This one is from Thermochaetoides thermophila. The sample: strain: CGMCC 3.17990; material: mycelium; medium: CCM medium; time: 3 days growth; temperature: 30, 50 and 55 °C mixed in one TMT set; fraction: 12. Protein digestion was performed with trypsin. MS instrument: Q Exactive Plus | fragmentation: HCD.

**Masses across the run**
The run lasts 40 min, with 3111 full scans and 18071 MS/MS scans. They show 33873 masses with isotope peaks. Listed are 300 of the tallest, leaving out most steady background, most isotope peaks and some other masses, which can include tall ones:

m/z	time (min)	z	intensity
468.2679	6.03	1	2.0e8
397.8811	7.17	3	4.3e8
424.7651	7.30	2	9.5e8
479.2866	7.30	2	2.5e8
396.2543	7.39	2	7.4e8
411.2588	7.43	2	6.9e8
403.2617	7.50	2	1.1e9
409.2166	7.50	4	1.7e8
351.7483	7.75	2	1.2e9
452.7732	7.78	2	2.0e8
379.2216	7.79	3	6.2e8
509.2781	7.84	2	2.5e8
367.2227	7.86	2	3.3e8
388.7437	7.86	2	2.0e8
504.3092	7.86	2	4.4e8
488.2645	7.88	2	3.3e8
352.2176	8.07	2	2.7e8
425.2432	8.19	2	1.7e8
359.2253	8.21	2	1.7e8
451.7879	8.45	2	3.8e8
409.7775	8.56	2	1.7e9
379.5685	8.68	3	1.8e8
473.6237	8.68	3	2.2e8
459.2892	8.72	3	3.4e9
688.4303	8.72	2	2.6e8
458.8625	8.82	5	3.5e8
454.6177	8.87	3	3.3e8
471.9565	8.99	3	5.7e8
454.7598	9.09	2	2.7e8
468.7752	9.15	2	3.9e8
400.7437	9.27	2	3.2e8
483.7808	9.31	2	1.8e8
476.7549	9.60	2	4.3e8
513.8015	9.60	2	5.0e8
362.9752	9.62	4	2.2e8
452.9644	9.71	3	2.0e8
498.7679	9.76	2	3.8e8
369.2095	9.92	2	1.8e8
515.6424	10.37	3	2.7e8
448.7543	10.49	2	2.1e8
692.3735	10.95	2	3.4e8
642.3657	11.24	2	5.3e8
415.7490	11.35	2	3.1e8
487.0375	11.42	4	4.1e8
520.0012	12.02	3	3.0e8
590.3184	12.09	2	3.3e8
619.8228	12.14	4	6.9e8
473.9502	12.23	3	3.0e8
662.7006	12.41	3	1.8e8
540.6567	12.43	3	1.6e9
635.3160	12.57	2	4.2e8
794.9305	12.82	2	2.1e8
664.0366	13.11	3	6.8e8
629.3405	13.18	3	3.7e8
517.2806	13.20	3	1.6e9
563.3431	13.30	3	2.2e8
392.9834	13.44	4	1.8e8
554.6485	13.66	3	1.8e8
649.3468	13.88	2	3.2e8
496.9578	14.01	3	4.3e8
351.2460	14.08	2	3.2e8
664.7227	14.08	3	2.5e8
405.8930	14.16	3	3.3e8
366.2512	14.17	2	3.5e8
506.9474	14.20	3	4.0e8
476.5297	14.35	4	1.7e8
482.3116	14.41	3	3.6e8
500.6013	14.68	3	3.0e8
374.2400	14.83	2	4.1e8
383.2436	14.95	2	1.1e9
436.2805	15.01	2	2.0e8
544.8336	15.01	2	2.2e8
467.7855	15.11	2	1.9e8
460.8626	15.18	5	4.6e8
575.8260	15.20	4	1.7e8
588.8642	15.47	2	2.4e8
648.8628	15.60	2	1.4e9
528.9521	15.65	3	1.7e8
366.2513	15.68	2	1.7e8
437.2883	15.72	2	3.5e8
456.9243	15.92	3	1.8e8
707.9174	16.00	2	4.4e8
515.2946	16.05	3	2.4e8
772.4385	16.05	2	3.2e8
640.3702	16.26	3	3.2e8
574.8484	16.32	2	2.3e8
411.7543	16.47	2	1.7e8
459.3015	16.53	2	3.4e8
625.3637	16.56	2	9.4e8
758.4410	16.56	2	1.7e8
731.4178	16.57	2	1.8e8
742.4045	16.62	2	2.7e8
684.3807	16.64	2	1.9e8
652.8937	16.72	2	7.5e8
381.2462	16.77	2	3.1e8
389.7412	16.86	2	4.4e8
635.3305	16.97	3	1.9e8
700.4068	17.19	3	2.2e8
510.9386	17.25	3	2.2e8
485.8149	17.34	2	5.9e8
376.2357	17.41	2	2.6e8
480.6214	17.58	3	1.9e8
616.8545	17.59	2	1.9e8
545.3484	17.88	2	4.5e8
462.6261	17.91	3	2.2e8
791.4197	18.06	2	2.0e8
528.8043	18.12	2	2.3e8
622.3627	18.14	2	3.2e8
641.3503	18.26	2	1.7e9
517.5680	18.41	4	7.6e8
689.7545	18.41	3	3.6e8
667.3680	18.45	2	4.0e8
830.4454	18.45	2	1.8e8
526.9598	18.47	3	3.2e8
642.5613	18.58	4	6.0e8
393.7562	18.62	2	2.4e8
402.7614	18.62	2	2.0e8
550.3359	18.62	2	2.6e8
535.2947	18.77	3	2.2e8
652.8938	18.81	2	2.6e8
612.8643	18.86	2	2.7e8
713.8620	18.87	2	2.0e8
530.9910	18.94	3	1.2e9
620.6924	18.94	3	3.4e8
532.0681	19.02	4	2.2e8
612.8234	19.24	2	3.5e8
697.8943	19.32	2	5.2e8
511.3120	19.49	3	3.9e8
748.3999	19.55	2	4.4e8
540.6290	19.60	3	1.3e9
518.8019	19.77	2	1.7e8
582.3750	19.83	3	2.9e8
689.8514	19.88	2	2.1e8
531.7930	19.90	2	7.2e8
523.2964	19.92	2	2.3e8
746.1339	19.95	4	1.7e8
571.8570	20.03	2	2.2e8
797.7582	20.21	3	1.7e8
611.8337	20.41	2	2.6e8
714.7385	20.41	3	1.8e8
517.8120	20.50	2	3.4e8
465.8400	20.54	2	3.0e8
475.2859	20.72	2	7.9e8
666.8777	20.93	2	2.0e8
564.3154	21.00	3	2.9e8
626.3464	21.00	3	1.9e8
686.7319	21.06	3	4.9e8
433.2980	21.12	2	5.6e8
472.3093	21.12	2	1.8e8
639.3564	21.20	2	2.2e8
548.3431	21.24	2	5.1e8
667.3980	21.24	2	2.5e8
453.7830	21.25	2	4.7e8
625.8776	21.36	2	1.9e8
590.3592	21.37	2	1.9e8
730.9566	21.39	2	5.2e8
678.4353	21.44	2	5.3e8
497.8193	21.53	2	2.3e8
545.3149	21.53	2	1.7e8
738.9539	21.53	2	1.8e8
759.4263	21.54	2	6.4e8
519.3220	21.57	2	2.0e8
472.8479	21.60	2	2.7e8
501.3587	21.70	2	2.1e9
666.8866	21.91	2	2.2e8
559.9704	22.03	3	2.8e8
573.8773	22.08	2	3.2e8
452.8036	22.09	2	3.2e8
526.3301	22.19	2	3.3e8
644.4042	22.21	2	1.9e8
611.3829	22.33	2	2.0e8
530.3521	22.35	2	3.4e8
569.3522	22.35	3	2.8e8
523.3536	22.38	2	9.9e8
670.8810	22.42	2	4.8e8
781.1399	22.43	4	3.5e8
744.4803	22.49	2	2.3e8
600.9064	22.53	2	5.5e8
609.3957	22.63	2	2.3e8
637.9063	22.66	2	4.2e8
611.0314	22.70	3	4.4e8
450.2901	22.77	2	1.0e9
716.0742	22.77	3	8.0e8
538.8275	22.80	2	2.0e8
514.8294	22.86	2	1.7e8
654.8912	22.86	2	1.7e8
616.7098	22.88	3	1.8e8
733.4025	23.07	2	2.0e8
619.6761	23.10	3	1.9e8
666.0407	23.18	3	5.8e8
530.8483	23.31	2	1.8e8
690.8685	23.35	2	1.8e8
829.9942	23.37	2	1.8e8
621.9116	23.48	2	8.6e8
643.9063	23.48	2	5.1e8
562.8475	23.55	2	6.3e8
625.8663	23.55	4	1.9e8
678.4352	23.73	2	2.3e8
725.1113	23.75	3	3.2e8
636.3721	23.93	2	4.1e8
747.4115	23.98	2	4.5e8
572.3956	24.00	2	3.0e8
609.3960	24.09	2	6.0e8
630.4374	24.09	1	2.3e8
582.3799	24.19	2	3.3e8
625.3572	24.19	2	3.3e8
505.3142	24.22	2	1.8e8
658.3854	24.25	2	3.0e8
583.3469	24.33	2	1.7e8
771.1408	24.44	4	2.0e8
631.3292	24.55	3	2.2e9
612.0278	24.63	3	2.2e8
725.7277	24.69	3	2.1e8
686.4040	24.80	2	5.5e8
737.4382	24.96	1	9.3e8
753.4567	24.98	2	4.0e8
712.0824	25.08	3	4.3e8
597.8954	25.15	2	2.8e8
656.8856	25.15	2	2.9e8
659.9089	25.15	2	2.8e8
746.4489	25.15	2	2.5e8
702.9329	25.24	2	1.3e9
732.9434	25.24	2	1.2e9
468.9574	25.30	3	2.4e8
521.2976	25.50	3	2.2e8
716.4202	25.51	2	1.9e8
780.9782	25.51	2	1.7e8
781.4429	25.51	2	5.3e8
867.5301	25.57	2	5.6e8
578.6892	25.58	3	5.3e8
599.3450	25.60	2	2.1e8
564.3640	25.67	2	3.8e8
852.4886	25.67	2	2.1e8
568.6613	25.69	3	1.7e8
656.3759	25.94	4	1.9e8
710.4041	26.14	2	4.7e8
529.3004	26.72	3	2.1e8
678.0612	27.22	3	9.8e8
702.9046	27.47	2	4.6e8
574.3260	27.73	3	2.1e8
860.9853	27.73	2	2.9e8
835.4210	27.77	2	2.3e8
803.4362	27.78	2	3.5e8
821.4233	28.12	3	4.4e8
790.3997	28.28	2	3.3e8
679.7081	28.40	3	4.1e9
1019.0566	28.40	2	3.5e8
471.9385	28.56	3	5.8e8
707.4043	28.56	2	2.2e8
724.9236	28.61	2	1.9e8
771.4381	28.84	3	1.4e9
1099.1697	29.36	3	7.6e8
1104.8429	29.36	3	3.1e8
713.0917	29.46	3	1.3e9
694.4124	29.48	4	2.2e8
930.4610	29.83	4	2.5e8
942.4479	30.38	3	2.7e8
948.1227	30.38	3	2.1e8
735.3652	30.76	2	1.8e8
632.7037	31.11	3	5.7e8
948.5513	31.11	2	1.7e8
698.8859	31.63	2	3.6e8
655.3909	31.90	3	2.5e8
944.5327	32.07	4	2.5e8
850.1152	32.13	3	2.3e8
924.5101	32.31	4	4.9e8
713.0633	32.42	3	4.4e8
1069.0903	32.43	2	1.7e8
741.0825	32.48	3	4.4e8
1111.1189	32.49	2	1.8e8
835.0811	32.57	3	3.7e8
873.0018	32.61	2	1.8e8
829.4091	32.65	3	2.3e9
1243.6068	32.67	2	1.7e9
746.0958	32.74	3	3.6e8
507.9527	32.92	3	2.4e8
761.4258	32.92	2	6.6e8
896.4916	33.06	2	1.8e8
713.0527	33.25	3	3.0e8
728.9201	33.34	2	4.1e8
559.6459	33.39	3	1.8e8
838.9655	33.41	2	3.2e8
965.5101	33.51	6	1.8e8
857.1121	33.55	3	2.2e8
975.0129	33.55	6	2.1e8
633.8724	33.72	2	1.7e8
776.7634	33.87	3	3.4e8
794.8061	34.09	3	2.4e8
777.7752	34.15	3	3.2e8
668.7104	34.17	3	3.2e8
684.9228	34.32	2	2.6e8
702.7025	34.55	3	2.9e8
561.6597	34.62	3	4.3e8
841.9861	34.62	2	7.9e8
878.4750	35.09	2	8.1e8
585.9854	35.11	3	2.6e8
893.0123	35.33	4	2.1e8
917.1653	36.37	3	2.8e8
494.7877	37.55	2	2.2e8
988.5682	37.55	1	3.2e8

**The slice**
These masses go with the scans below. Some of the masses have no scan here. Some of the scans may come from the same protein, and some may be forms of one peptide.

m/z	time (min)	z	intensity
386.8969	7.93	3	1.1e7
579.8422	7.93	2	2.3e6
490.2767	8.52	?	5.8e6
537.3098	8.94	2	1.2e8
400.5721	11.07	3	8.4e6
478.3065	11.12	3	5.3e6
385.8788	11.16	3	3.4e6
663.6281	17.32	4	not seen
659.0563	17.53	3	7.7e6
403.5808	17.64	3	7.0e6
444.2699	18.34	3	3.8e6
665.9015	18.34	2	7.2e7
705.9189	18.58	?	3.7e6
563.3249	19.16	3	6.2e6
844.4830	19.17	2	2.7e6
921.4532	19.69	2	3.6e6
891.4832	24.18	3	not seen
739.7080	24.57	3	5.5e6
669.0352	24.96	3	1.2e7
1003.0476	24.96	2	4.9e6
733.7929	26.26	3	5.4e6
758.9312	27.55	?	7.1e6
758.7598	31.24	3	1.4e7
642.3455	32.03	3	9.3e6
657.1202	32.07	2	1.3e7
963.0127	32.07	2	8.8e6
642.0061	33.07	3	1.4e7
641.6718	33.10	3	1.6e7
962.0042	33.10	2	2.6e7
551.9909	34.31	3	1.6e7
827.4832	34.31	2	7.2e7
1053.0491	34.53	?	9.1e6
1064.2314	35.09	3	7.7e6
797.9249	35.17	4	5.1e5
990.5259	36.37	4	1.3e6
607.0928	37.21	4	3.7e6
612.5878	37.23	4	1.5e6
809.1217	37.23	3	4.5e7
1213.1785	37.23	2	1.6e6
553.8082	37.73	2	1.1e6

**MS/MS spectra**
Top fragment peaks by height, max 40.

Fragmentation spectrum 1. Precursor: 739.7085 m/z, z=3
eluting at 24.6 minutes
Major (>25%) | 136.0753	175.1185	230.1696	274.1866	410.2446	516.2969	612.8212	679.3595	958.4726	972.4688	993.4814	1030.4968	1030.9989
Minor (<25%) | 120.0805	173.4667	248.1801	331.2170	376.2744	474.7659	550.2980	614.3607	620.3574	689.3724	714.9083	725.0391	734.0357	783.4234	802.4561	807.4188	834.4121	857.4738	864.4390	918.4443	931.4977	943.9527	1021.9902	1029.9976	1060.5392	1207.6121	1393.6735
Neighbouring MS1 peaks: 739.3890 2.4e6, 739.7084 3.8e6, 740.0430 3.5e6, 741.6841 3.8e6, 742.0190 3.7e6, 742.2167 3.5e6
Fragment annotation: y1 175.1185; y2 274.1866; y4 550.2980; y6^2+ 410.2446; y7^2+ 474.7659; y9^2+ 612.8212; y15^2+ 943.9527; b1 331.2170; b3 516.2969; b4 679.3595; b5 807.4188; b6 864.4390; b7 993.4814; b12^2+ 834.4121; b14^2+ 972.4688; y5-17 689.3724; y6-17 802.4561; y7-17 931.4977; y8-17 1060.5392; y9-17 1207.6121; y11-17 1393.6735; prec-17^3+ 734.0357; imm F 120.0805; imm Y 136.0753; cleaved tag 230.1696
Possible peptides: {"(tmt)-TGQYQGEFEEIRFEVR": "high"}

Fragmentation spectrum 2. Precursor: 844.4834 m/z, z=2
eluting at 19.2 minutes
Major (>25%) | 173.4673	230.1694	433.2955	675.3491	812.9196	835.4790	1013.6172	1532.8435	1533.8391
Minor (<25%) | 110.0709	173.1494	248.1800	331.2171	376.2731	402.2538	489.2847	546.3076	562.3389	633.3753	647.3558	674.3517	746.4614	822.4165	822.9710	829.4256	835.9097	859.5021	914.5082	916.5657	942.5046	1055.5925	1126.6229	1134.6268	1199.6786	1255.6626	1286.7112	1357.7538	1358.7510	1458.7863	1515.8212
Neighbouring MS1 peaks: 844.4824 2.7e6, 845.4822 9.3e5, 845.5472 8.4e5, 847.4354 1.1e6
Fragment annotation: y1 376.2731; y2 433.2955; y3 562.3389; y4 633.3753; y5 746.4614; y7 916.5657; y8 1013.6172; y10 1199.6786; y11 1286.7112; y12 1357.7538; b1 331.2171; b2 402.2538; b3 489.2847; b4 546.3076; b5 675.3491; b7 829.4256; b8 942.5046; b9 1055.5925; b10 1126.6229; b11 1255.6626; a5 647.3558; a8 914.5082; prec-18^2+ 835.4790; cleaved tag 230.1694; y12 isotope 1358.7510
Possible peptides: {"(tmt)-TASGEPGLLAQ(deam)GK(tmt)": "high"}

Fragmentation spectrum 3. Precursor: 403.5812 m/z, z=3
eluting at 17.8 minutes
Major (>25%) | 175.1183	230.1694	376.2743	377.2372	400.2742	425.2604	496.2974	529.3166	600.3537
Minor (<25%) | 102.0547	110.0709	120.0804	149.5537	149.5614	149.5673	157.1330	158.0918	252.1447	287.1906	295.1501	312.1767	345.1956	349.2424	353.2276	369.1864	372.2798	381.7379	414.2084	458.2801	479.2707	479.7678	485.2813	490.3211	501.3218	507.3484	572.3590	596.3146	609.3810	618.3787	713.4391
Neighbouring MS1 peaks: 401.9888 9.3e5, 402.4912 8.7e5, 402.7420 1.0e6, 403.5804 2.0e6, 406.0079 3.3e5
Fragment annotation: y1 175.1183; y2 312.1767; y3 425.2604; y4 496.2974; y5 609.3810; b1 287.1906; b2 400.2742; b3 529.3166; b4 600.3537; b5 713.4391; y1-17 158.0918; y2-17 295.1501; y4-17 479.2707; a2 372.2798; a3 501.3218; a4 572.3590; imm E 102.0547; imm H 110.0709; cleaved tag 230.1694
Possible peptides: {"(tmt)-GIEAIALHR": "high"}

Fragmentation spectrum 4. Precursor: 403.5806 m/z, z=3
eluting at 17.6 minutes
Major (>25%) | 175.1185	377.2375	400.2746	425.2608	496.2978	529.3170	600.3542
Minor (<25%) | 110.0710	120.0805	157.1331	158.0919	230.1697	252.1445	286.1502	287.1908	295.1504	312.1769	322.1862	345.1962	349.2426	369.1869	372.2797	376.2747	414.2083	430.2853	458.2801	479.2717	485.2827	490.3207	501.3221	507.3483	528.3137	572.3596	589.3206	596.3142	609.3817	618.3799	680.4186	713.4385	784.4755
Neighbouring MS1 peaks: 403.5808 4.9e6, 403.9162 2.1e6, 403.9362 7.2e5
Same precursor as scan 3 and at about the same time. The peaks in common include that scan's b3, b4, b5, y1, y2, y3, y4 and y5.
Fragment annotation: y1 175.1185; y2 312.1769; y3 425.2608; y4 496.2978; y5 609.3817; y6 680.4186; b1 287.1908; b2 400.2746; b3 529.3170; b4 600.3542; b5 713.4385; b6 784.4755; y1-17 158.0919; y2-17 295.1504; y4-17 479.2717; a2 372.2797; a3 501.3221; a4 572.3596; int ALH 322.1862; imm H 110.0710; cleaved tag 230.1697
Possible peptides: {"(tmt)-GIEAIALHR": "high"}

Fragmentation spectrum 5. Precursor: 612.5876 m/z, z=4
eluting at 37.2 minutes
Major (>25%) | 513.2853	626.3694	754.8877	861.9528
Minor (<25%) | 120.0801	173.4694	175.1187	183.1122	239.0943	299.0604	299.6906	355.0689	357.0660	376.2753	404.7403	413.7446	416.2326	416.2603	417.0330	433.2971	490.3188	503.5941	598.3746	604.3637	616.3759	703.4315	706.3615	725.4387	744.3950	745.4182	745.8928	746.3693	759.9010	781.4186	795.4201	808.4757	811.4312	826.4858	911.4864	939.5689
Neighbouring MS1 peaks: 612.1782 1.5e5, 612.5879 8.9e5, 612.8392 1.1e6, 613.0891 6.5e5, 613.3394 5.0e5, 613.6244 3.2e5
Fragment annotation: y1 175.1187; y3 416.2603; y5 616.3759; y6 745.4182; y12^2+ 706.3615; y13^2+ 754.8877; y14^2+ 811.4312; y15^2+ 861.9528; y16^2+ 911.4864; b2 416.2326; b3 513.2853; b4 626.3694; b5 725.4387; b6 826.4858; b7 939.5689; y13-17^2+ 746.3693; b6-18 808.4757; a4 598.3746; imm F 120.0801
Possible peptides: {"(tmt)-ADPIVTLPPEFSALESLLQR plus a sodium ion in place of a proton (+21.982 Da), site not determined": "fairly high"}

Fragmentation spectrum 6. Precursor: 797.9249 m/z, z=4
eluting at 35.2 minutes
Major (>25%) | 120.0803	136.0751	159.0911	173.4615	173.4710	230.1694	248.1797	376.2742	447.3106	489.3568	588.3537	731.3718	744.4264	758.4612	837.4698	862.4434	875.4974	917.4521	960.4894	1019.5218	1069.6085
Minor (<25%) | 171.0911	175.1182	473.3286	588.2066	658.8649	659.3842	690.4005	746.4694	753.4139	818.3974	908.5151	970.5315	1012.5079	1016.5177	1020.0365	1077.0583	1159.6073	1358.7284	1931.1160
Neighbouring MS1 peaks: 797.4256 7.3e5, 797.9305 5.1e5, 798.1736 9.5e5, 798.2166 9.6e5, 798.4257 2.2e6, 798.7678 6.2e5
Fragment annotation: y1 376.2742; y2 489.3568; y4 746.4694; y5 875.4974; y10 1358.7284; y11^2+ 753.4139; b5 758.4612; b7 970.5315; b8 1069.6085; imm F 120.0803; imm W 159.0911; cleaved tag 230.1694
Possible peptides: {"(tmt)-LSITNPDVWEGIEFPSEAVEQELK(tmt)": "fairly high"}

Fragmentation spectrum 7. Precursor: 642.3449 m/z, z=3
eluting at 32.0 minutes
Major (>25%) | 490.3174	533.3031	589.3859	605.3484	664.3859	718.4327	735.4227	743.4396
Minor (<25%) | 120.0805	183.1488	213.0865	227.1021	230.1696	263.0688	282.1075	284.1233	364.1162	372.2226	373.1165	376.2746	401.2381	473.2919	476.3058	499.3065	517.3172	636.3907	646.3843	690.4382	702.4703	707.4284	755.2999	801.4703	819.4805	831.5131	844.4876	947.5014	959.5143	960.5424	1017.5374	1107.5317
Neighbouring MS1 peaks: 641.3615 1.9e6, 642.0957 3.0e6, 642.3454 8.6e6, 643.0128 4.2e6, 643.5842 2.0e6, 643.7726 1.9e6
Fragment annotation: y5 533.3031; y6 646.3843; y7 743.4396; y7^2+ 372.2226; y8 844.4876; y9 959.5143; b2 476.3058; b3 605.3484; b4 718.4327; b5 819.4805; b5-18 801.4703; b7-64 1017.5374; a4 690.4382; int M(ox)D 263.0688; int TM(ox)D 364.1162; imm F 120.0805; cleaved tag 230.1696
Possible peptides: {"(tmt)-FVEITM(ox)DTPLSALSR": "high"}

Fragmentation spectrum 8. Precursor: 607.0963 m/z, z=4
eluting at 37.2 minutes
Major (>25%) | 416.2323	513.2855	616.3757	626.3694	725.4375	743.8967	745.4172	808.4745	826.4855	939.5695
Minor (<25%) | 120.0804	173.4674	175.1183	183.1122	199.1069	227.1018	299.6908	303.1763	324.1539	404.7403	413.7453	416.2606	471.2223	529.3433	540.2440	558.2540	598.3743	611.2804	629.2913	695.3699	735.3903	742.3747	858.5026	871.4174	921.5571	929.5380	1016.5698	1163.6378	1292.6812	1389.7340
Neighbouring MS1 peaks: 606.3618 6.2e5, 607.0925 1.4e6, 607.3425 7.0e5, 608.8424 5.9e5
Against scan 5, the neutral mass is about 21.97 Da lighter. Shared peaks include that scan's b4, b5, b6, b7, y1, y3, y5 and y6. Shifted by that mass, divided by the ion's charge: scan 5's y12^2+ to 695.3699, y13^2+ to 743.8967.
Fragment annotation: y1 175.1183; y2 303.1763; y3 416.2606; y4 529.3433; y5 616.3757; y6 745.4172; y7 858.5026; y8 929.5380; y9 1016.5698; y10 1163.6378; y11 1292.6812; y12 1389.7340; y12^2+ 695.3699; y13^2+ 743.8967; b2 416.2323; b3 513.2855; b4 626.3694; b5 725.4375; b6 826.4855; b7 939.5695; y13-17^2+ 735.3903; b6-18 808.4745; b7-18 921.5571; a4 598.3743; int PE-28 199.1069; int PE 227.1018; int PPE 324.1539; int PPEF 471.2223; int PPEFS 558.2540; int PPEFSA 629.2913; imm F 120.0804
Possible peptides: {"(tmt)-ADPIVTLPPEFSALESLLQR": "fairly high"}

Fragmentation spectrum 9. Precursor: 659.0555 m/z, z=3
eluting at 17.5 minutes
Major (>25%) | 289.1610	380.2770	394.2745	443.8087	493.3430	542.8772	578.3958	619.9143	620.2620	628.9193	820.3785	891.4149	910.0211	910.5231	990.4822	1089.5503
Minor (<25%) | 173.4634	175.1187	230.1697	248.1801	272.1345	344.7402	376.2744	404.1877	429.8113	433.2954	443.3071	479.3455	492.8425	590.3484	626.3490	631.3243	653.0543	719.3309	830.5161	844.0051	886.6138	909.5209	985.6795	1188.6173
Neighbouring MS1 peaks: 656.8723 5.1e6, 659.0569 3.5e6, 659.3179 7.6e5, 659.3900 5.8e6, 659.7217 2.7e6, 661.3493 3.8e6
Fragment annotation: y1 175.1187; y2 289.1610; y3 404.1877; y5 620.2620; y6 719.3309; y7 820.3785; y8 891.4149; y9 990.4822; y10 1089.5503; y11 1188.6173; b2^2+ 344.7402; b3^2+ 394.2745; b4 886.6138; b4^2+ 443.8087; b5 985.6795; b5^2+ 493.3430; b6^2+ 542.8772; b7^2+ 578.3958; b8^2+ 628.9193; b12^2+ 844.0051; y2-17 272.1345; b8-18^2+ 619.9143; prec-18^3+ 653.0543; cleaved tag 230.1697
Possible peptides: {"(tmt)-K(tmt)TVVVVATVTDDNR": "high"}

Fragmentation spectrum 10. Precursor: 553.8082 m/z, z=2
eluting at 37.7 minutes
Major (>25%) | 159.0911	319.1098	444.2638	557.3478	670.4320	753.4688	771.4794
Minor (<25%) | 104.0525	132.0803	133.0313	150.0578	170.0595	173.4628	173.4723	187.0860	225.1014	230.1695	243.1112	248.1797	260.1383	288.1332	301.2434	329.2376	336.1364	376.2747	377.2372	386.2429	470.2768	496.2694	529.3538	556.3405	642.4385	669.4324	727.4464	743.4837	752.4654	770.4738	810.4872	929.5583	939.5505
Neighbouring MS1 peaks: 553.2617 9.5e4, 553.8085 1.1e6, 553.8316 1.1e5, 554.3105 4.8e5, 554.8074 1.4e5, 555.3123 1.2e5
Fragment annotation: y1 150.0578; y2 336.1364; b1 329.2376; b2 444.2638; b3 557.3478; b4 670.4320; b5 771.4794; b5-18 753.4688; b6-18 939.5505; a1 301.2434; a3 529.3538; a4 642.4385; a5 743.4837; int TW-28 260.1383; int TW 288.1332; imm M 104.0525; imm W 159.0911; cleaved tag 230.1695
Possible peptides: {"(tmt)-VDLLTWM": "high"}

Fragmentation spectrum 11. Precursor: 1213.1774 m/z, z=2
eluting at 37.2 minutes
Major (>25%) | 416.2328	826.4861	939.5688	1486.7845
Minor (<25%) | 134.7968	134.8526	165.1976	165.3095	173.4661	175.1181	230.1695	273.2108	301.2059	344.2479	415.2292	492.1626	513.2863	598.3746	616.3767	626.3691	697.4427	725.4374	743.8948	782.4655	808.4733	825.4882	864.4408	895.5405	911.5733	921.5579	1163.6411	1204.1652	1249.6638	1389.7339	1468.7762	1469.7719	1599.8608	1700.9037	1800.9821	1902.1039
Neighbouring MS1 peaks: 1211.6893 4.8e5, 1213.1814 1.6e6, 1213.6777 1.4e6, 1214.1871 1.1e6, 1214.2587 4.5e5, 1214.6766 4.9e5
Same neutral mass as scan 8, at another charge and at about the same time. The peaks in common include that scan's b5, b6, b7, y1, y5, y10, y12 and y13^2+.
Fragment annotation: y1 175.1181; y5 616.3767; y10 1163.6411; y12 1389.7339; y13 1486.7845; y13^2+ 743.8948; y14 1599.8608; y15 1700.9037; b1 301.2059; b2 416.2328; b3 513.2863; b4 626.3691; b5 725.4374; b6 826.4861; b7 939.5688; y13-18 1468.7762; y13-17 1469.7719; b6-18 808.4733; b7-18 921.5579; a1 273.2108; a4 598.3746; a5 697.4427; a7 911.5733; prec-18^2+ 1204.1652; cleaved tag 230.1695
Possible peptides: {"(tmt)-ADPIVTLPPEFSALESLLQR": "high"}

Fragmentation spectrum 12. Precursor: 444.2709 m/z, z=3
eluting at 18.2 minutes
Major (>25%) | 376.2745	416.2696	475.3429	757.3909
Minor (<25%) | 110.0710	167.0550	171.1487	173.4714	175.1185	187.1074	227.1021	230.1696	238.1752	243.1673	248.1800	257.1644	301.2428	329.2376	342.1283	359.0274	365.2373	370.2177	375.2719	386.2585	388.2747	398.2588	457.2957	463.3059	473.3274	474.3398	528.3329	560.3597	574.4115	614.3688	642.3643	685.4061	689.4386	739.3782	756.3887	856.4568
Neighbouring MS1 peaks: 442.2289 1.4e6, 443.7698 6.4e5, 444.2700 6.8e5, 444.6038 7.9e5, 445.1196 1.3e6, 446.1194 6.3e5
Fragment annotation: y1 376.2745; y2 475.3429; y2^2+ 238.1752; y3 574.4115; y4 689.4386; b1 329.2376; b2 416.2696; b4 642.3643; b5 757.3909; b6 856.4568; b2-18 398.2588; b5-18 739.3782; a1 301.2428; a2 388.2747; a4 614.3688; int PE 227.1021; int PED 342.1283; cleaved tag 230.1696
Possible peptides: {"(tmt)-VSPEDVVK(tmt)": "high"}

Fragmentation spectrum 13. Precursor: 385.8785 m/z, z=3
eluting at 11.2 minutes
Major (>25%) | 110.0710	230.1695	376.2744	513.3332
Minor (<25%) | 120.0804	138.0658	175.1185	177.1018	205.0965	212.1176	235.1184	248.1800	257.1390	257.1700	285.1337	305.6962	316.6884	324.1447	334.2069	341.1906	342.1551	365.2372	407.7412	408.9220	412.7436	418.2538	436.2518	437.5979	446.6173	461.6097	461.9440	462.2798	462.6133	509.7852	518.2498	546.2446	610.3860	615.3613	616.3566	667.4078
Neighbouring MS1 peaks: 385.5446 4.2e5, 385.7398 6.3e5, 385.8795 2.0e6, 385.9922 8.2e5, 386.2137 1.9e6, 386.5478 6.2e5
Fragment annotation: y1 376.2744; y2 513.3332; y2^2+ 257.1700; y3 610.3860; y3^2+ 305.6962; y4 667.4078; y4^2+ 334.2069; y5^2+ 407.7412; y6^2+ 436.2518; y7^2+ 509.7852; b2 285.1337; b3 342.1551; b5 546.2446; b3-18 324.1447; a2 257.1390; a5 518.2498; int FG-28 177.1018; int FG 205.0965; int PH 235.1184; imm H 110.0710; imm F 120.0804; cleaved tag 230.1695
Possible peptides: {"HFGFGPHK(tmt)": "high"}

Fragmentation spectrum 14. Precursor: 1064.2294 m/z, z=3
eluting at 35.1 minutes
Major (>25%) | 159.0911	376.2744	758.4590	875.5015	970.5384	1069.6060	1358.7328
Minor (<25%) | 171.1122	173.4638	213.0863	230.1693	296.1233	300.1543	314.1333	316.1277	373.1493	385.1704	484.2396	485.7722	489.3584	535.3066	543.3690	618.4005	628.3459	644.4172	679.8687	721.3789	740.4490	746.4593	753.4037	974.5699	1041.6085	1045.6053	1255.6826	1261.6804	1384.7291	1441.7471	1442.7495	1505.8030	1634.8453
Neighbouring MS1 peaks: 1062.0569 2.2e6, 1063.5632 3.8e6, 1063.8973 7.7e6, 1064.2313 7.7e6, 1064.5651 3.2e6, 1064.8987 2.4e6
Fragment annotation: y1 376.2744; y2 489.3584; y3 618.4005; y4 746.4593; y5 875.5015; y6 974.5699; y7 1045.6053; y9 1261.6804; y10 1358.7328; y10^2+ 679.8687; y11 1505.8030; y11^2+ 753.4037; y12 1634.8453; b3 543.3690; b4 644.4172; b5 758.4590; b7 970.5384; b8 1069.6060; b9 1255.6826; b10 1384.7291; b11 1441.7471; b5-18 740.4490; a8 1041.6085; int GI 171.1122; int PD 213.0863; int PSE-18 296.1233; int EGI 300.1543; int PSE 314.1333; int WE 316.1277; int WEG 373.1493; int PSEA 385.1704; int PSEAV 484.2396; imm W 159.0911; cleaved tag 230.1693; b11 isotope 1442.7495
Possible peptides: {"(tmt)-LSITNPDVWEGIEFPSEAVEQELK(tmt) isolated at M+2": "high"}

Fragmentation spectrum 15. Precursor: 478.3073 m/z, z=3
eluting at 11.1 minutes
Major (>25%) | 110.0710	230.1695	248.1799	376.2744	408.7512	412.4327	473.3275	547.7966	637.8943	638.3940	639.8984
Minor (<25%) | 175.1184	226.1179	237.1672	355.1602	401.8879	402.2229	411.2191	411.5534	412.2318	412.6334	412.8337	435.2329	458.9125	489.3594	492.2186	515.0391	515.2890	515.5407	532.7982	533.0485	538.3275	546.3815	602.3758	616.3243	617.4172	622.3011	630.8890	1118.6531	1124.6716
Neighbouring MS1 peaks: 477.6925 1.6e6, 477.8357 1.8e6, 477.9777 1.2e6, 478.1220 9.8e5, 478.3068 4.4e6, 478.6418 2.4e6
Fragment annotation: y1 376.2744; y2 489.3594; y3 546.3815; y4 617.4172; b3^2+ 408.7512; cleaved tag 230.1695
Possible peptides: {"(tmt)-NK(tmt)DAGLK(tmt)": "fairly high"}

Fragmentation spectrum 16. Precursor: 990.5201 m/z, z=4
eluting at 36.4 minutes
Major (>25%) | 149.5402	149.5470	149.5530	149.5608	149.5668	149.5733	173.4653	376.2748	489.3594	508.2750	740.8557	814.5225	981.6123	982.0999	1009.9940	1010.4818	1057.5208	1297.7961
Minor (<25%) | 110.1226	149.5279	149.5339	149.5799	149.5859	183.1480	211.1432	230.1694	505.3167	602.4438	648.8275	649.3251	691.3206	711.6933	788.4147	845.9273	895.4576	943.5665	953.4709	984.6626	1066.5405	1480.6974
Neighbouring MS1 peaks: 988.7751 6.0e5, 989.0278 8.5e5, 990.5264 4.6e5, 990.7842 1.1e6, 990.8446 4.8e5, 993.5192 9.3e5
Fragment annotation: y1 376.2748; y2 489.3594; y3 602.4438; y7 984.6626; y10 1297.7961; b11^2+ 691.3206; b12 1480.6974; b12^2+ 740.8557; b14^2+ 845.9273; b15^2+ 895.4576; b17^2+ 1009.9940; b18^2+ 1066.5405; b18-18^2+ 1057.5208; cleaved tag 230.1694
Possible peptides: {"(tmt)-FRGESGANDSMVPLVDNLLGVEMPDTPLTAILK(tmt) isolated at M+1": "low", "(tmt)-FRGESGANDSMVPLVDN(deam)LLGVEMPDTPLTAILK(tmt)": "very low"}
Either deamidation, or the instrument picked a heavier isotope.

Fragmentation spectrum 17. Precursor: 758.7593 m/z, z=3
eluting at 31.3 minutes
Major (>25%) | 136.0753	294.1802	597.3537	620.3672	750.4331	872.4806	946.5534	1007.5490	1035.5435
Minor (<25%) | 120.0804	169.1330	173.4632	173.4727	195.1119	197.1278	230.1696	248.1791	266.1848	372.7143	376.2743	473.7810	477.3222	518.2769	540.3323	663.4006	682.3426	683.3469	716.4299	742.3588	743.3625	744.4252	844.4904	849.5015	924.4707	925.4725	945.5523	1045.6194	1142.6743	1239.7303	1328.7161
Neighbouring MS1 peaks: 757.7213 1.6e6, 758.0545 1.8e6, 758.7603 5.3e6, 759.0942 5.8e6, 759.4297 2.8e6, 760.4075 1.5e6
Fragment annotation: y1 376.2743; y2 477.3222; y3 663.4006; y4 750.4331; y5 849.5015; y6 946.5534; y6^2+ 473.7810; y7 1045.6194; y8 1142.6743; y9 1239.7303; y9^2+ 620.3672; b4 540.3323; b5 597.3537; b6 744.4252; b7 872.4806; b8 1035.5435; b11 1328.7161; a6 716.4299; a7 844.4904; a8 1007.5490; int PV-28 169.1330; int PP 195.1119; int PV 197.1278; int PPV 294.1802; imm F 120.0804; imm Y 136.0753; cleaved tag 230.1696
Possible peptides: {"(tmt)-GPGVGFQYPPVPVSWTK(tmt)": "high"}

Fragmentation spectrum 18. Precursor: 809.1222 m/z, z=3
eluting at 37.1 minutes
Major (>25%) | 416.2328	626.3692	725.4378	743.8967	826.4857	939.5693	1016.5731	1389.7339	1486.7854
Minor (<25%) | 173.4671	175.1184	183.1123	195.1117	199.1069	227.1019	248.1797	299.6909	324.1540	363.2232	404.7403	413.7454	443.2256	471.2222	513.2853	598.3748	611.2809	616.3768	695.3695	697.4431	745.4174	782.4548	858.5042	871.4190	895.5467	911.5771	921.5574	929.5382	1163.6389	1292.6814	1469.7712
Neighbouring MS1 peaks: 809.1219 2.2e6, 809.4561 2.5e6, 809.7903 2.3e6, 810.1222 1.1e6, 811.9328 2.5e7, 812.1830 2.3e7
The same neutral mass as scan 11, in a different charge state and at about the same time. Shared peaks include scan 11's b6, b7, y1, y5, y10, y12, y13 and y13^2+.
Fragment annotation: y1 175.1184; y5 616.3768; y6 745.4174; y7 858.5042; y8 929.5382; y9 1016.5731; y10 1163.6389; y11 1292.6814; y12 1389.7339; y12^2+ 695.3695; y13 1486.7854; y13^2+ 743.8967; b2 416.2328; b3 513.2853; b4 626.3692; b5 725.4378; b6 826.4857; b7 939.5693; y13-17 1469.7712; b7-18 921.5574; a4 598.3748; a5 697.4431; a7 911.5771; int PP 195.1117; int PE-28 199.1069; int PE 227.1019; int PPE 324.1540; int PPEF 471.2222
Possible peptides: {"(tmt)-ADPIVTLPPEFSALESLLQR": "high"}

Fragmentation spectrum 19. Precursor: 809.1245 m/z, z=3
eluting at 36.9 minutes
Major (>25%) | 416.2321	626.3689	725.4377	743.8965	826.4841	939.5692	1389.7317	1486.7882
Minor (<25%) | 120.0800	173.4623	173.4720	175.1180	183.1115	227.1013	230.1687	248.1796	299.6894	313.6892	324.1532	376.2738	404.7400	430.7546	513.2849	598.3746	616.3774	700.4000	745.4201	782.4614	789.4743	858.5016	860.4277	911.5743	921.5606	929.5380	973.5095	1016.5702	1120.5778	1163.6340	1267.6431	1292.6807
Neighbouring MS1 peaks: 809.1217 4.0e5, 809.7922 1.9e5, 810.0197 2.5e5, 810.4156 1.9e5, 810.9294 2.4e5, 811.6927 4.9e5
The same neutral mass as scan 8, at another charge and at about the same time. The peaks in common include that scan's y6, y7, y8, y9, y10, y11, y12 and y13^2+.
Fragment annotation: y1 175.1180; y5 616.3774; y6 745.4201; y7 858.5016; y8 929.5380; y9 1016.5702; y10 1163.6340; y11 1292.6807; y12 1389.7317; y13 1486.7882; y13^2+ 743.8965; b2 416.2321; b3 513.2849; b4 626.3689; b5 725.4377; b6 826.4841; b7 939.5692; y5-18^2+ 299.6894; b7-18 921.5606; a4 598.3746; a7 911.5743; int PE 227.1013; int PPE 324.1532; imm F 120.0800; cleaved tag 230.1687
Possible peptides: {"(tmt)-ADPIVTLPPEFSALESLLQR": "high"}

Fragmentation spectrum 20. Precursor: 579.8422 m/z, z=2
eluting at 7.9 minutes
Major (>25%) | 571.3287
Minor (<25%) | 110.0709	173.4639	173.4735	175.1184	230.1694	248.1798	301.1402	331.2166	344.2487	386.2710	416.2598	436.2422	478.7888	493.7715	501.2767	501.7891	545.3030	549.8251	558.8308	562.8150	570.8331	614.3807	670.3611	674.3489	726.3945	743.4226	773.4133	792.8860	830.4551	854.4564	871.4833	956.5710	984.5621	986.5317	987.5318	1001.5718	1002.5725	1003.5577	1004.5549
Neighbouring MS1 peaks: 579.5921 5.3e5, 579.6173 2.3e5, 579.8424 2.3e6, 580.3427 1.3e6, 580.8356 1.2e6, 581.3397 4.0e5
Fragment annotation: y1 175.1184; y3 416.2598; y4 545.3030; y5 674.3489; y6 773.4133; b1 386.2710; b3 614.3807; b4 743.4226; b5 871.4833; b5^2+ 436.2422; b6 984.5621; b4-17 726.3945; b5-17 854.4564; a6 956.5710; prec-18^2+ 570.8331; prec-17^2+ 571.3287; cleaved tag 230.1694
Possible peptides: {"(tmt)-RVEEQIR": "high"}

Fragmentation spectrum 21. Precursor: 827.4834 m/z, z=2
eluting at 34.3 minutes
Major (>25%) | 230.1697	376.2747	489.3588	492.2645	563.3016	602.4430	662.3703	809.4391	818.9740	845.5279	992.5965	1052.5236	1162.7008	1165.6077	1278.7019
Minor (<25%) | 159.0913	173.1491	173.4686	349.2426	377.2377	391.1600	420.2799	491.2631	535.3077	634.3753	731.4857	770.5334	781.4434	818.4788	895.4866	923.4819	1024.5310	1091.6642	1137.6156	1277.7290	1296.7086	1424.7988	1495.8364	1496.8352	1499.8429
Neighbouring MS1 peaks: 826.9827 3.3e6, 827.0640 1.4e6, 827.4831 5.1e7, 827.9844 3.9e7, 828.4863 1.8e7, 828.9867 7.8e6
Fragment annotation: y1 376.2747; y2 489.3588; y3 602.4430; y4 731.4857; y5 845.5279; y6 992.5965; y7 1091.6642; y8 1162.7008; y9 1277.7290; b1 377.2377; b2 492.2645; b3 563.3016; b4 662.3703; b5 809.4391; b6 923.4819; b7 1052.5236; b8 1165.6077; b9 1278.7019; a1 349.2426; a3 535.3077; a4 634.3753; a5 781.4434; a6 895.4866; a7 1024.5310; a8 1137.6156; prec-18^2+ 818.4788; prec-17^2+ 818.9740; int FNE 391.1600; cleaved tag 230.1697
Possible peptides: {"(tmt)-FDAVFNEILK(tmt)": "high"}

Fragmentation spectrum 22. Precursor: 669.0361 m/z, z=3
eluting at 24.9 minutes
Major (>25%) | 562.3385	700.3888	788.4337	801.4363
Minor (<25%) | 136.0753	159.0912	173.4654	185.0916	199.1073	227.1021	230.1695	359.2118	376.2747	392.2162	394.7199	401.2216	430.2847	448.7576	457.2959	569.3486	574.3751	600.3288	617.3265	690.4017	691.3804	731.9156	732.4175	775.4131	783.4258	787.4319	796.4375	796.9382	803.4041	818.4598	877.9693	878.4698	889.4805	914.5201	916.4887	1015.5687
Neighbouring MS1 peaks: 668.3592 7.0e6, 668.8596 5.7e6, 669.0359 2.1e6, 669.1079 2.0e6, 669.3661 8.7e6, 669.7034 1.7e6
Fragment annotation: y1 376.2747; y3 562.3385; y4 691.3804; y5 788.4337; y5^2+ 394.7199; y6 889.4805; y12^2+ 775.4131; b1 359.2118; b3 569.3486; b4 700.3888; b5 801.4363; b6 914.5201; b7 1015.5687; b5-18 783.4258; int TP 199.1073; int PE 227.1021; cleaved tag 230.1695
Possible peptides: {"(tmt)-EPLMTLTTTPEGEK(tmt)": "high"}

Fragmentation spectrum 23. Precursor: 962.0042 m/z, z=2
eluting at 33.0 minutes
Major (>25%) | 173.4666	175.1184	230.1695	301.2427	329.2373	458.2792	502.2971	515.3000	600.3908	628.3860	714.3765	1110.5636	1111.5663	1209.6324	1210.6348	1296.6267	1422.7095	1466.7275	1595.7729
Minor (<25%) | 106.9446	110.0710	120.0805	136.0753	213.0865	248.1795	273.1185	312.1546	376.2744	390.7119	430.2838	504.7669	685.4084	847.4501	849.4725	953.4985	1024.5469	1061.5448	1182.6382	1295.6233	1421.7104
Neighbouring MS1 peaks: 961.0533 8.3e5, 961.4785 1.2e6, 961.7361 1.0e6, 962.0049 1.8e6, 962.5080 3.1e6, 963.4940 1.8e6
Fragment annotation: y1 175.1184; y4 502.2971; y6 714.3765; y11 1295.6233; b1 329.2373; b2 458.2792; b3 515.3000; b4 628.3860; b5 685.4084; b8 1110.5636; b9 1209.6324; b11 1421.7104; y2-17 273.1185; a1 301.2427; a2 430.2838; a4 600.3908; prec-17^2+ 953.4985; int PD 213.0865; int VPD 312.1546; imm F 120.0805; imm Y 136.0753; cleaved tag 230.1695; b8 isotope 1111.5663
Possible peptides: {"(tmt)-VEGIGYDFVPDVLDR": "high"}

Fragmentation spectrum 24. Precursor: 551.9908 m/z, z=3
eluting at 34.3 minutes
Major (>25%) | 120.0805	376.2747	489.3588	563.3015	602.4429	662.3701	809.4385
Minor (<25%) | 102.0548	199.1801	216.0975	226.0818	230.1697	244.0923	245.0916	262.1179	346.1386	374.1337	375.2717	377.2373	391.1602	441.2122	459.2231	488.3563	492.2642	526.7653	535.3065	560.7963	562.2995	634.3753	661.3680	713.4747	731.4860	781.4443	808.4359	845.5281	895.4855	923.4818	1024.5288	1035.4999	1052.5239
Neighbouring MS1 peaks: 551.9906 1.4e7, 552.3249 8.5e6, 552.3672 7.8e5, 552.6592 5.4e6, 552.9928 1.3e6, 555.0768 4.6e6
Same neutral mass as scan 21, in a different charge state and at about the same time. The peaks in common include that scan's b5, b6, b7, y1, y2, y3, y4 and y5.
Fragment annotation: y1 376.2747; y2 489.3588; y3 602.4429; y4 731.4860; y5 845.5281; b1 377.2373; b2 492.2642; b3 563.3015; b4 662.3701; b5 809.4385; b6 923.4818; b7 1052.5239; y4-18 713.4747; b7-17 1035.4999; a3 535.3065; a4 634.3753; a5 781.4443; a6 895.4855; a7 1024.5288; int NE-28 216.0975; int NE-18 226.0818; int NE 244.0923; int FN 262.1179; int FNE 391.1602; imm E 102.0548; imm F 120.0805; cleaved tag 230.1697
Possible peptides: {"(tmt)-FDAVFNEILK(tmt)": "high"}

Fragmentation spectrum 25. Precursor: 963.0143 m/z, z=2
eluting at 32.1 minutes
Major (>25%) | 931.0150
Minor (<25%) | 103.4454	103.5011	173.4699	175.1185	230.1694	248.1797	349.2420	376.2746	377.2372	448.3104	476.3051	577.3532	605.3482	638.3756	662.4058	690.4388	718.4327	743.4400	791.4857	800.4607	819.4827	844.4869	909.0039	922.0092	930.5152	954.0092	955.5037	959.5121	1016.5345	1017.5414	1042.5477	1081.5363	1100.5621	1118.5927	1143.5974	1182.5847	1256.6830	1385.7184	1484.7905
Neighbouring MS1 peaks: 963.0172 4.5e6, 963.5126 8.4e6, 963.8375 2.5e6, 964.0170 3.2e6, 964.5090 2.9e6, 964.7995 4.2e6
The same neutral mass as scan 7, in a different charge state and at about the same time. Shared peaks include scan 7's b2, b3, b4, b5, y7, y8 and y9.
Fragment annotation: y1 175.1185; y7 743.4400; y8 844.4869; y9 959.5121; b1 377.2372; b2 476.3051; b3 605.3482; b4 718.4327; b5 819.4827; b7 1081.5363; b8 1182.5847; y10-64 1042.5477; y11-64 1143.5974; y12-64 1256.6830; y13-64 1385.7184; y14-64 1484.7905; b7-64 1017.5414; b8-64 1118.5927; a1 349.2420; a2 448.3104; a3 577.3532; a4 690.4388; a5 791.4857; prec-64^2+ 931.0150; prec-18^2+ 954.0092; cleaved tag 230.1694
Possible peptides: {"(tmt)-FVEITM(ox)DTPLSALSR": "high"}

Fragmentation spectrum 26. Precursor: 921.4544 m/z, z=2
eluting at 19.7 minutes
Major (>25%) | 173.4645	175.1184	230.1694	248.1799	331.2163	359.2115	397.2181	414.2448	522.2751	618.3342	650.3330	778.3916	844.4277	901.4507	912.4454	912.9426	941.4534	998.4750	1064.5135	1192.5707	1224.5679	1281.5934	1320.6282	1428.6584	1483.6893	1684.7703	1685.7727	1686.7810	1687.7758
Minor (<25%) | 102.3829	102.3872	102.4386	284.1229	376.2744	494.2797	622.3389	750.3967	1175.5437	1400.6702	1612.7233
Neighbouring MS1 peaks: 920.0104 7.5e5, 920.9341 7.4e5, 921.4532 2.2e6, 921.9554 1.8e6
Fragment annotation: y1 175.1184; y4 414.2448; y6 618.3342; y8 844.4277; y9 901.4507; y10 1064.5135; y11 1192.5707; y12 1320.6282; y13 1483.6893; b1 359.2115; b2 522.2751; b3 650.3330; b4 778.3916; b5 941.4534; b6 998.4750; b8 1224.5679; b9 1281.5934; b10 1428.6584; y4-17 397.2181; y11-17 1175.5437; a1 331.2163; a2 494.2797; a3 622.3389; a4 750.3967; a10 1400.6702; prec-18^2+ 912.4454; prec-17^2+ 912.9426; int GPE 284.1229; cleaved tag 230.1694
Possible peptides: {"(tmt)-EYQQYGPEGFPAAR": "high"}

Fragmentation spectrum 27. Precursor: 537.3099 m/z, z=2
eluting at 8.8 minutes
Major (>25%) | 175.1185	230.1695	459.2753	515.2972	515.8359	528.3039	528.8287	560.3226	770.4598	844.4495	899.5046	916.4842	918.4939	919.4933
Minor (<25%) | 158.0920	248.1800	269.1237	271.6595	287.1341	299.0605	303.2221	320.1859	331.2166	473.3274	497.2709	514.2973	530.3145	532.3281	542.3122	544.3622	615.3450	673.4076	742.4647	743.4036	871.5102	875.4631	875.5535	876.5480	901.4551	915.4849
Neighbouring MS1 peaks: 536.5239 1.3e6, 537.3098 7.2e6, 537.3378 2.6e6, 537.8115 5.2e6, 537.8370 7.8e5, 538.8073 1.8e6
Fragment annotation: y1 175.1185; y4 514.2973; y5 615.3450; y6 743.4036; b1 331.2166; b2 459.2753; b3 560.3226; b5 770.4598; b6 899.5046; y1-17 158.0920; y2-17 287.1341; y4-17 497.2709; b3-18 542.3122; a1 303.2221; a3 532.3281; a5 742.4647; a6 871.5102; prec-18^2+ 528.3039; cleaved tag 230.1695
Possible peptides: {"(tmt)-TQTPIER": "high"}

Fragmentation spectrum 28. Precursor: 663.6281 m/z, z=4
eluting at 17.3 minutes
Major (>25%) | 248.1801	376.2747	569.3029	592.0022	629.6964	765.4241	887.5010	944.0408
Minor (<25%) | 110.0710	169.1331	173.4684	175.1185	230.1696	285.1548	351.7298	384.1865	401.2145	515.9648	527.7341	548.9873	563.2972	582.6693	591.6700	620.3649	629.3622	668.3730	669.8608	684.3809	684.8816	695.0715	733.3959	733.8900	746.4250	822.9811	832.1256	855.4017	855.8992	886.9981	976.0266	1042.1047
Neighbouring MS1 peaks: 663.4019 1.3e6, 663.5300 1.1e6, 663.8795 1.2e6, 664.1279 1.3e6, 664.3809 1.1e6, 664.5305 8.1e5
Fragment annotation: y1 175.1185; y3 401.2145; y5 569.3029; y5^2+ 285.1548; y6 668.3730; y7 765.4241; b2^2+ 351.7298; b7^3+ 515.9648; b8^2+ 822.9811; b8^3+ 548.9873; b9^2+ 887.5010; b9^3+ 592.0022; b10^2+ 944.0408; b10^3+ 629.6964; b12^2+ 1042.1047; b12^3+ 695.0715; y3-17 384.1865; cleaved tag 230.1696
Possible peptides: {"(tmt)-K(tmt)DNNK(tmt)EEVELPVPAPER": "high"}

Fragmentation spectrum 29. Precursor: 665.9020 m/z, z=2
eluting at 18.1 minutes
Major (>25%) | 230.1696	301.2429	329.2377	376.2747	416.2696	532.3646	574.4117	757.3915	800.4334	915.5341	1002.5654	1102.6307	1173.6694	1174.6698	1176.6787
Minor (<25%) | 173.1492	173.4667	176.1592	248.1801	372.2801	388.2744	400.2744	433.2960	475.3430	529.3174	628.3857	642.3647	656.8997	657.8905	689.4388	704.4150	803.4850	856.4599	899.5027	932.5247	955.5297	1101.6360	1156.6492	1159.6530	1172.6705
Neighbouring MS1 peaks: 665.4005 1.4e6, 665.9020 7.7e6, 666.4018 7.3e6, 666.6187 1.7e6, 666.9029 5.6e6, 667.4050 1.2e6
Same neutral mass as scan 12, at another charge and at about the same time. The peaks in common include scan 12's b2, b4, b5, b6, y1, y2, y3 and y4.
Fragment annotation: y1 376.2747; y2 475.3430; y3 574.4117; y4 689.4388; y6 915.5341; y7 1002.5654; b1 329.2377; b2 416.2696; b4 642.3647; b5 757.3915; b6 856.4599; b7 955.5297; a1 301.2429; a2 388.2744; prec-18^2+ 656.8997; cleaved tag 230.1696
Possible peptides: {"(tmt)-VSPEDVVK(tmt)": "high"}

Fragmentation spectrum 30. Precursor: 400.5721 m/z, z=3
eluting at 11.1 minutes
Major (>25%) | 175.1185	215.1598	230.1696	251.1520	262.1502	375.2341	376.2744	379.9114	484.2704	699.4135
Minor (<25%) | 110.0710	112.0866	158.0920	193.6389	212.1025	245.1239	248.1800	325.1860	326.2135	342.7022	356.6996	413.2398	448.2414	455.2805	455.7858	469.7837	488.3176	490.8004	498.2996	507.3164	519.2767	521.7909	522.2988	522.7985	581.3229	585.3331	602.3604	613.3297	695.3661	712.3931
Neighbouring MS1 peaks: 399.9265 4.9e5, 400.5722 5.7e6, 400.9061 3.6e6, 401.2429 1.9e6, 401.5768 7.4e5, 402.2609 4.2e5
Fragment annotation: y1 175.1185; y2 262.1502; y3 375.2341; y4 488.3176; y5 602.3604; y6 699.4135; b1^2+ 193.6389; b2^2+ 251.1520; b4 712.3931; b4^2+ 356.6996; b5^2+ 413.2398; b6^2+ 469.7837; y1-17 158.0920; y2-17 245.1239; y5-17 585.3331; b2-17 484.2704; b3-17 581.3229; b4-17 695.3661; int PN 212.1025; int PNI 325.1860; imm R-17 112.0866; cleaved tag 230.1696
Possible peptides: {"(tmt)-RDPNILSR": "high"}

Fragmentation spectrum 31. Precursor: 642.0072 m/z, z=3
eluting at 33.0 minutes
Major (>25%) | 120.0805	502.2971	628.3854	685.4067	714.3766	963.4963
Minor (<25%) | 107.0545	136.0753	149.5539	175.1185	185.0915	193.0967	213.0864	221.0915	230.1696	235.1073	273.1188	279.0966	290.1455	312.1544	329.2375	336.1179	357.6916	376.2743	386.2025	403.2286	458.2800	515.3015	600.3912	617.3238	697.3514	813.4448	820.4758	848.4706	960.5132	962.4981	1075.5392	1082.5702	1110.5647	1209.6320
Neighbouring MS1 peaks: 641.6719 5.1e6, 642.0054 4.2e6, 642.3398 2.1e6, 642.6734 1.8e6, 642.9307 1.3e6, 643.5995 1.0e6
Fragment annotation: y1 175.1185; y2 290.1455; y3 403.2286; y4 502.2971; y5 617.3238; y6 714.3766; y6^2+ 357.6916; y7 813.4448; y8 960.5132; y9 1075.5392; b1 329.2375; b2 458.2800; b3 515.3015; b4 628.3854; b5 685.4067; b6 848.4706; b7 963.4963; b8 1110.5647; b9 1209.6320; y2-17 273.1188; y3-17 386.2025; y6-17 697.3514; a4 600.3912; a6 820.4758; a8 1082.5702; int PD-28 185.0915; int GY-28 193.0967; int PD 213.0864; int GY 221.0915; int YD 279.0966; int VPD 312.1544; int GYD 336.1179; imm F 120.0805; imm Y 136.0753; cleaved tag 230.1696
Possible peptides: {"(tmt)-VEGIGYDFVPDVLDR isolated at M+1": "high"}

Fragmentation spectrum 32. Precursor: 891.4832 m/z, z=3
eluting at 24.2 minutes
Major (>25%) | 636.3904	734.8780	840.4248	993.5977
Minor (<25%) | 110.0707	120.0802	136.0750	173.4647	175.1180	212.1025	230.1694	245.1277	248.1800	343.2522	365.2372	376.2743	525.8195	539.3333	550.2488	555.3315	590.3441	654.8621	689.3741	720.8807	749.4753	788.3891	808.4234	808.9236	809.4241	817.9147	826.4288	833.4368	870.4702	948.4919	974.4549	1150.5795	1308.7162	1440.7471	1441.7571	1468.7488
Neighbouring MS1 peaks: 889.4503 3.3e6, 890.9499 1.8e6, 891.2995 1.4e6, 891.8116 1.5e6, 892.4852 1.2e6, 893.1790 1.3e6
Fragment annotation: y1 376.2743; y2 539.3333; y3 636.3904; y4 749.4753; y6 993.5977; b5^2+ 525.8195; b6^2+ 590.3441; b7 1308.7162; b7^2+ 654.8621; b8 1468.7488; b8^2+ 734.8780; b10^2+ 840.4248; a8 1440.7471; int PN 212.1025; int PF 245.1277; imm F 120.0802; imm Y 136.0750; cleaved tag 230.1694; a8 isotope 1441.7571
Possible peptides: {"(tmt)-K(tmt)TAYQEEC(cam)PNPFLPYK(tmt)": "high"}

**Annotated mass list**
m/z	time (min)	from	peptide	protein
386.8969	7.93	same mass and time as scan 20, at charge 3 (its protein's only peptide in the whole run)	(tmt)-RVEEQIR	Uncharacterized protein (G0SEY5) (rests on one peptide)
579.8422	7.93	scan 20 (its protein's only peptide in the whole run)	(tmt)-RVEEQIR	Uncharacterized protein (G0SEY5) (rests on one peptide)
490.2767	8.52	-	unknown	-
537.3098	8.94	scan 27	(tmt)-TQTPIER	Eukaryotic translation initiation factor 2 subunit alpha (G0S597)
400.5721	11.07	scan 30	(tmt)-RDPNILSR	RNA helicase (G0S512)
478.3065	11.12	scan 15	(tmt)-NK(tmt)DAGLK(tmt)	EDC4-like protein pdc1 beta-propeller domain-containing protein (G0RYS4)
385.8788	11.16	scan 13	HFGFGPHK(tmt)	Ribosomal protein L18-like protein (G0S9B5)
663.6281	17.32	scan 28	(tmt)-K(tmt)DNNK(tmt)EEVELPVPAPER	EDC4-like protein pdc1 beta-propeller domain-containing protein (G0RYS4)
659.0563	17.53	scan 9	(tmt)-K(tmt)TVVVVATVTDDNR	Ribosomal protein L18-like protein (G0S9B5)
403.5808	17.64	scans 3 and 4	(tmt)-GIEAIALHR	RNA helicase (G0S512)
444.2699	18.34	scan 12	(tmt)-VSPEDVVK(tmt)	Eukaryotic translation initiation factor 2 subunit alpha (G0S597)
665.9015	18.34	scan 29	(tmt)-VSPEDVVK(tmt)	Eukaryotic translation initiation factor 2 subunit alpha (G0S597)
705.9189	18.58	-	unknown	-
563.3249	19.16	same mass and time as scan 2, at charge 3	(tmt)-TASGEPGLLAQ(deam)GK(tmt)	Indoleamine 2,3-dioxygenase-like protein (G0SDG5)
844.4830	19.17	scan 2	(tmt)-TASGEPGLLAQ(deam)GK(tmt)	Indoleamine 2,3-dioxygenase-like protein (G0SDG5)
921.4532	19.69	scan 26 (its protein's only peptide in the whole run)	(tmt)-EYQQYGPEGFPAAR	Altered inheritance of mitochondria protein 21 (G0SAM1) (rests on one peptide)
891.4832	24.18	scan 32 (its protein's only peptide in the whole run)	(tmt)-K(tmt)TAYQEEC(cam)PNPFLPYK(tmt)	Putative ribosomal protein (G0SBQ6) (rests on one peptide)
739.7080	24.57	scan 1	(tmt)-TGQYQGEFEEIRFEVR	Uncharacterized protein (G0SHS2)
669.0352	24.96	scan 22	(tmt)-EPLMTLTTTPEGEK(tmt)	EDC4-like protein pdc1 beta-propeller domain-containing protein (G0RYS4)
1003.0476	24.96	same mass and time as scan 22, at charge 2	(tmt)-EPLMTLTTTPEGEK(tmt)	EDC4-like protein pdc1 beta-propeller domain-containing protein (G0RYS4)
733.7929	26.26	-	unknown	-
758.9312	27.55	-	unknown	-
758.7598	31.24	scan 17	(tmt)-GPGVGFQYPPVPVSWTK(tmt)	Uncharacterized protein (G0SHS2)
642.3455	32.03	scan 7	(tmt)-FVEITM(ox)DTPLSALSR	Cystathionine beta-synthase (G0S402)
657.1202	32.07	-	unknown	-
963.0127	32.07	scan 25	(tmt)-FVEITM(ox)DTPLSALSR	Cystathionine beta-synthase (G0S402)
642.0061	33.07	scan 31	(tmt)-VEGIGYDFVPDVLDR isolated at M+1	Cystathionine beta-synthase (G0S402)
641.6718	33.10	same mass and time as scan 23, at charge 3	(tmt)-VEGIGYDFVPDVLDR	Cystathionine beta-synthase (G0S402)
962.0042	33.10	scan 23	(tmt)-VEGIGYDFVPDVLDR	Cystathionine beta-synthase (G0S402)
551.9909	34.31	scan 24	(tmt)-FDAVFNEILK(tmt)	EDC4-like protein pdc1 beta-propeller domain-containing protein (G0RYS4)
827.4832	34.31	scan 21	(tmt)-FDAVFNEILK(tmt)	EDC4-like protein pdc1 beta-propeller domain-containing protein (G0RYS4)
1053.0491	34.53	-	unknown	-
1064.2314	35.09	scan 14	(tmt)-LSITNPDVWEGIEFPSEAVEQELK(tmt) isolated at M+2	Eukaryotic translation initiation factor 2 subunit alpha (G0S597)
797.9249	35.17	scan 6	(tmt)-LSITNPDVWEGIEFPSEAVEQELK(tmt)	Eukaryotic translation initiation factor 2 subunit alpha (G0S597)
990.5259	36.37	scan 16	(tmt)-FRGESGANDSMVPLVDNLLGVEMPDTPLTAILK(tmt) isolated at M+1 (only a guess)	Indoleamine 2,3-dioxygenase-like protein (G0SDG5), if the peptide is right
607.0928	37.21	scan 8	(tmt)-ADPIVTLPPEFSALESLLQR	Indoleamine 2,3-dioxygenase-like protein (G0SDG5)
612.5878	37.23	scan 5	(tmt)-ADPIVTLPPEFSALESLLQR and a sodium ion in place of a proton (+21.982 Da), position not fixed by the fragments	Indoleamine 2,3-dioxygenase-like protein (G0SDG5)
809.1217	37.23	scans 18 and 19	(tmt)-ADPIVTLPPEFSALESLLQR	Indoleamine 2,3-dioxygenase-like protein (G0SDG5)
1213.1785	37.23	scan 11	(tmt)-ADPIVTLPPEFSALESLLQR	Indoleamine 2,3-dioxygenase-like protein (G0SDG5)
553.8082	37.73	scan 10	(tmt)-VDLLTWM	Cystathionine beta-synthase (G0S402)

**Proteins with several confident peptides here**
- Scans 1 and 17: 2 peptides of Uncharacterized protein (CTHT_0073170, G0SHS2, Chaetomium thermophilum). These scans cover residues 4-20 and 270-285 of its 310 residues.
- Scans 2, 5, 8, 11, 18 and 19: 2 peptides of Indoleamine 2,3-dioxygenase-like protein (CTHT_0051700, G0SDG5, Chaetomium thermophilum). These scans cover residues 36-55 and 60-72 of its 477 residues. Scan 16 may belong here too.
- Scans 3, 4 and 30: 2 peptides of RNA helicase (CTHT_0023700, G0S512, Chaetomium thermophilum). These scans cover residues 338-345 and 484-492 of its 616 residues.
- Scans 6, 12, 14, 27 and 29: 3 peptides of Eukaryotic translation initiation factor 2 subunit alpha (CTHT_0032740, G0S597, Chaetomium thermophilum). These scans cover residues 90-97, 119-125 and 147-170 of its 310 residues.
- Scans 7, 10, 23, 25 and 31: 3 peptides of Cystathionine beta-synthase (CTHT_0022050, G0S402, Chaetomium thermophilum). These scans cover residues 249-263, 477-491 and 520-526 of its 532 residues.
- Scans 9 and 13: 2 peptides of Ribosomal protein L18-like protein (CTHT_0045230, G0S9B5, Chaetomium thermophilum). These scans cover residues 106-119 and 179-186 of its 213 residues.
- Scans 15, 21, 22, 24 and 28: 4 peptides of EDC4-like protein pdc1 beta-propeller domain-containing protein (CTHT_0007720, G0RYS4, Chaetomium thermophilum). These scans cover residues 786-799, 1034-1040, 1068-1084 and 1188-1197 of its 1659 residues.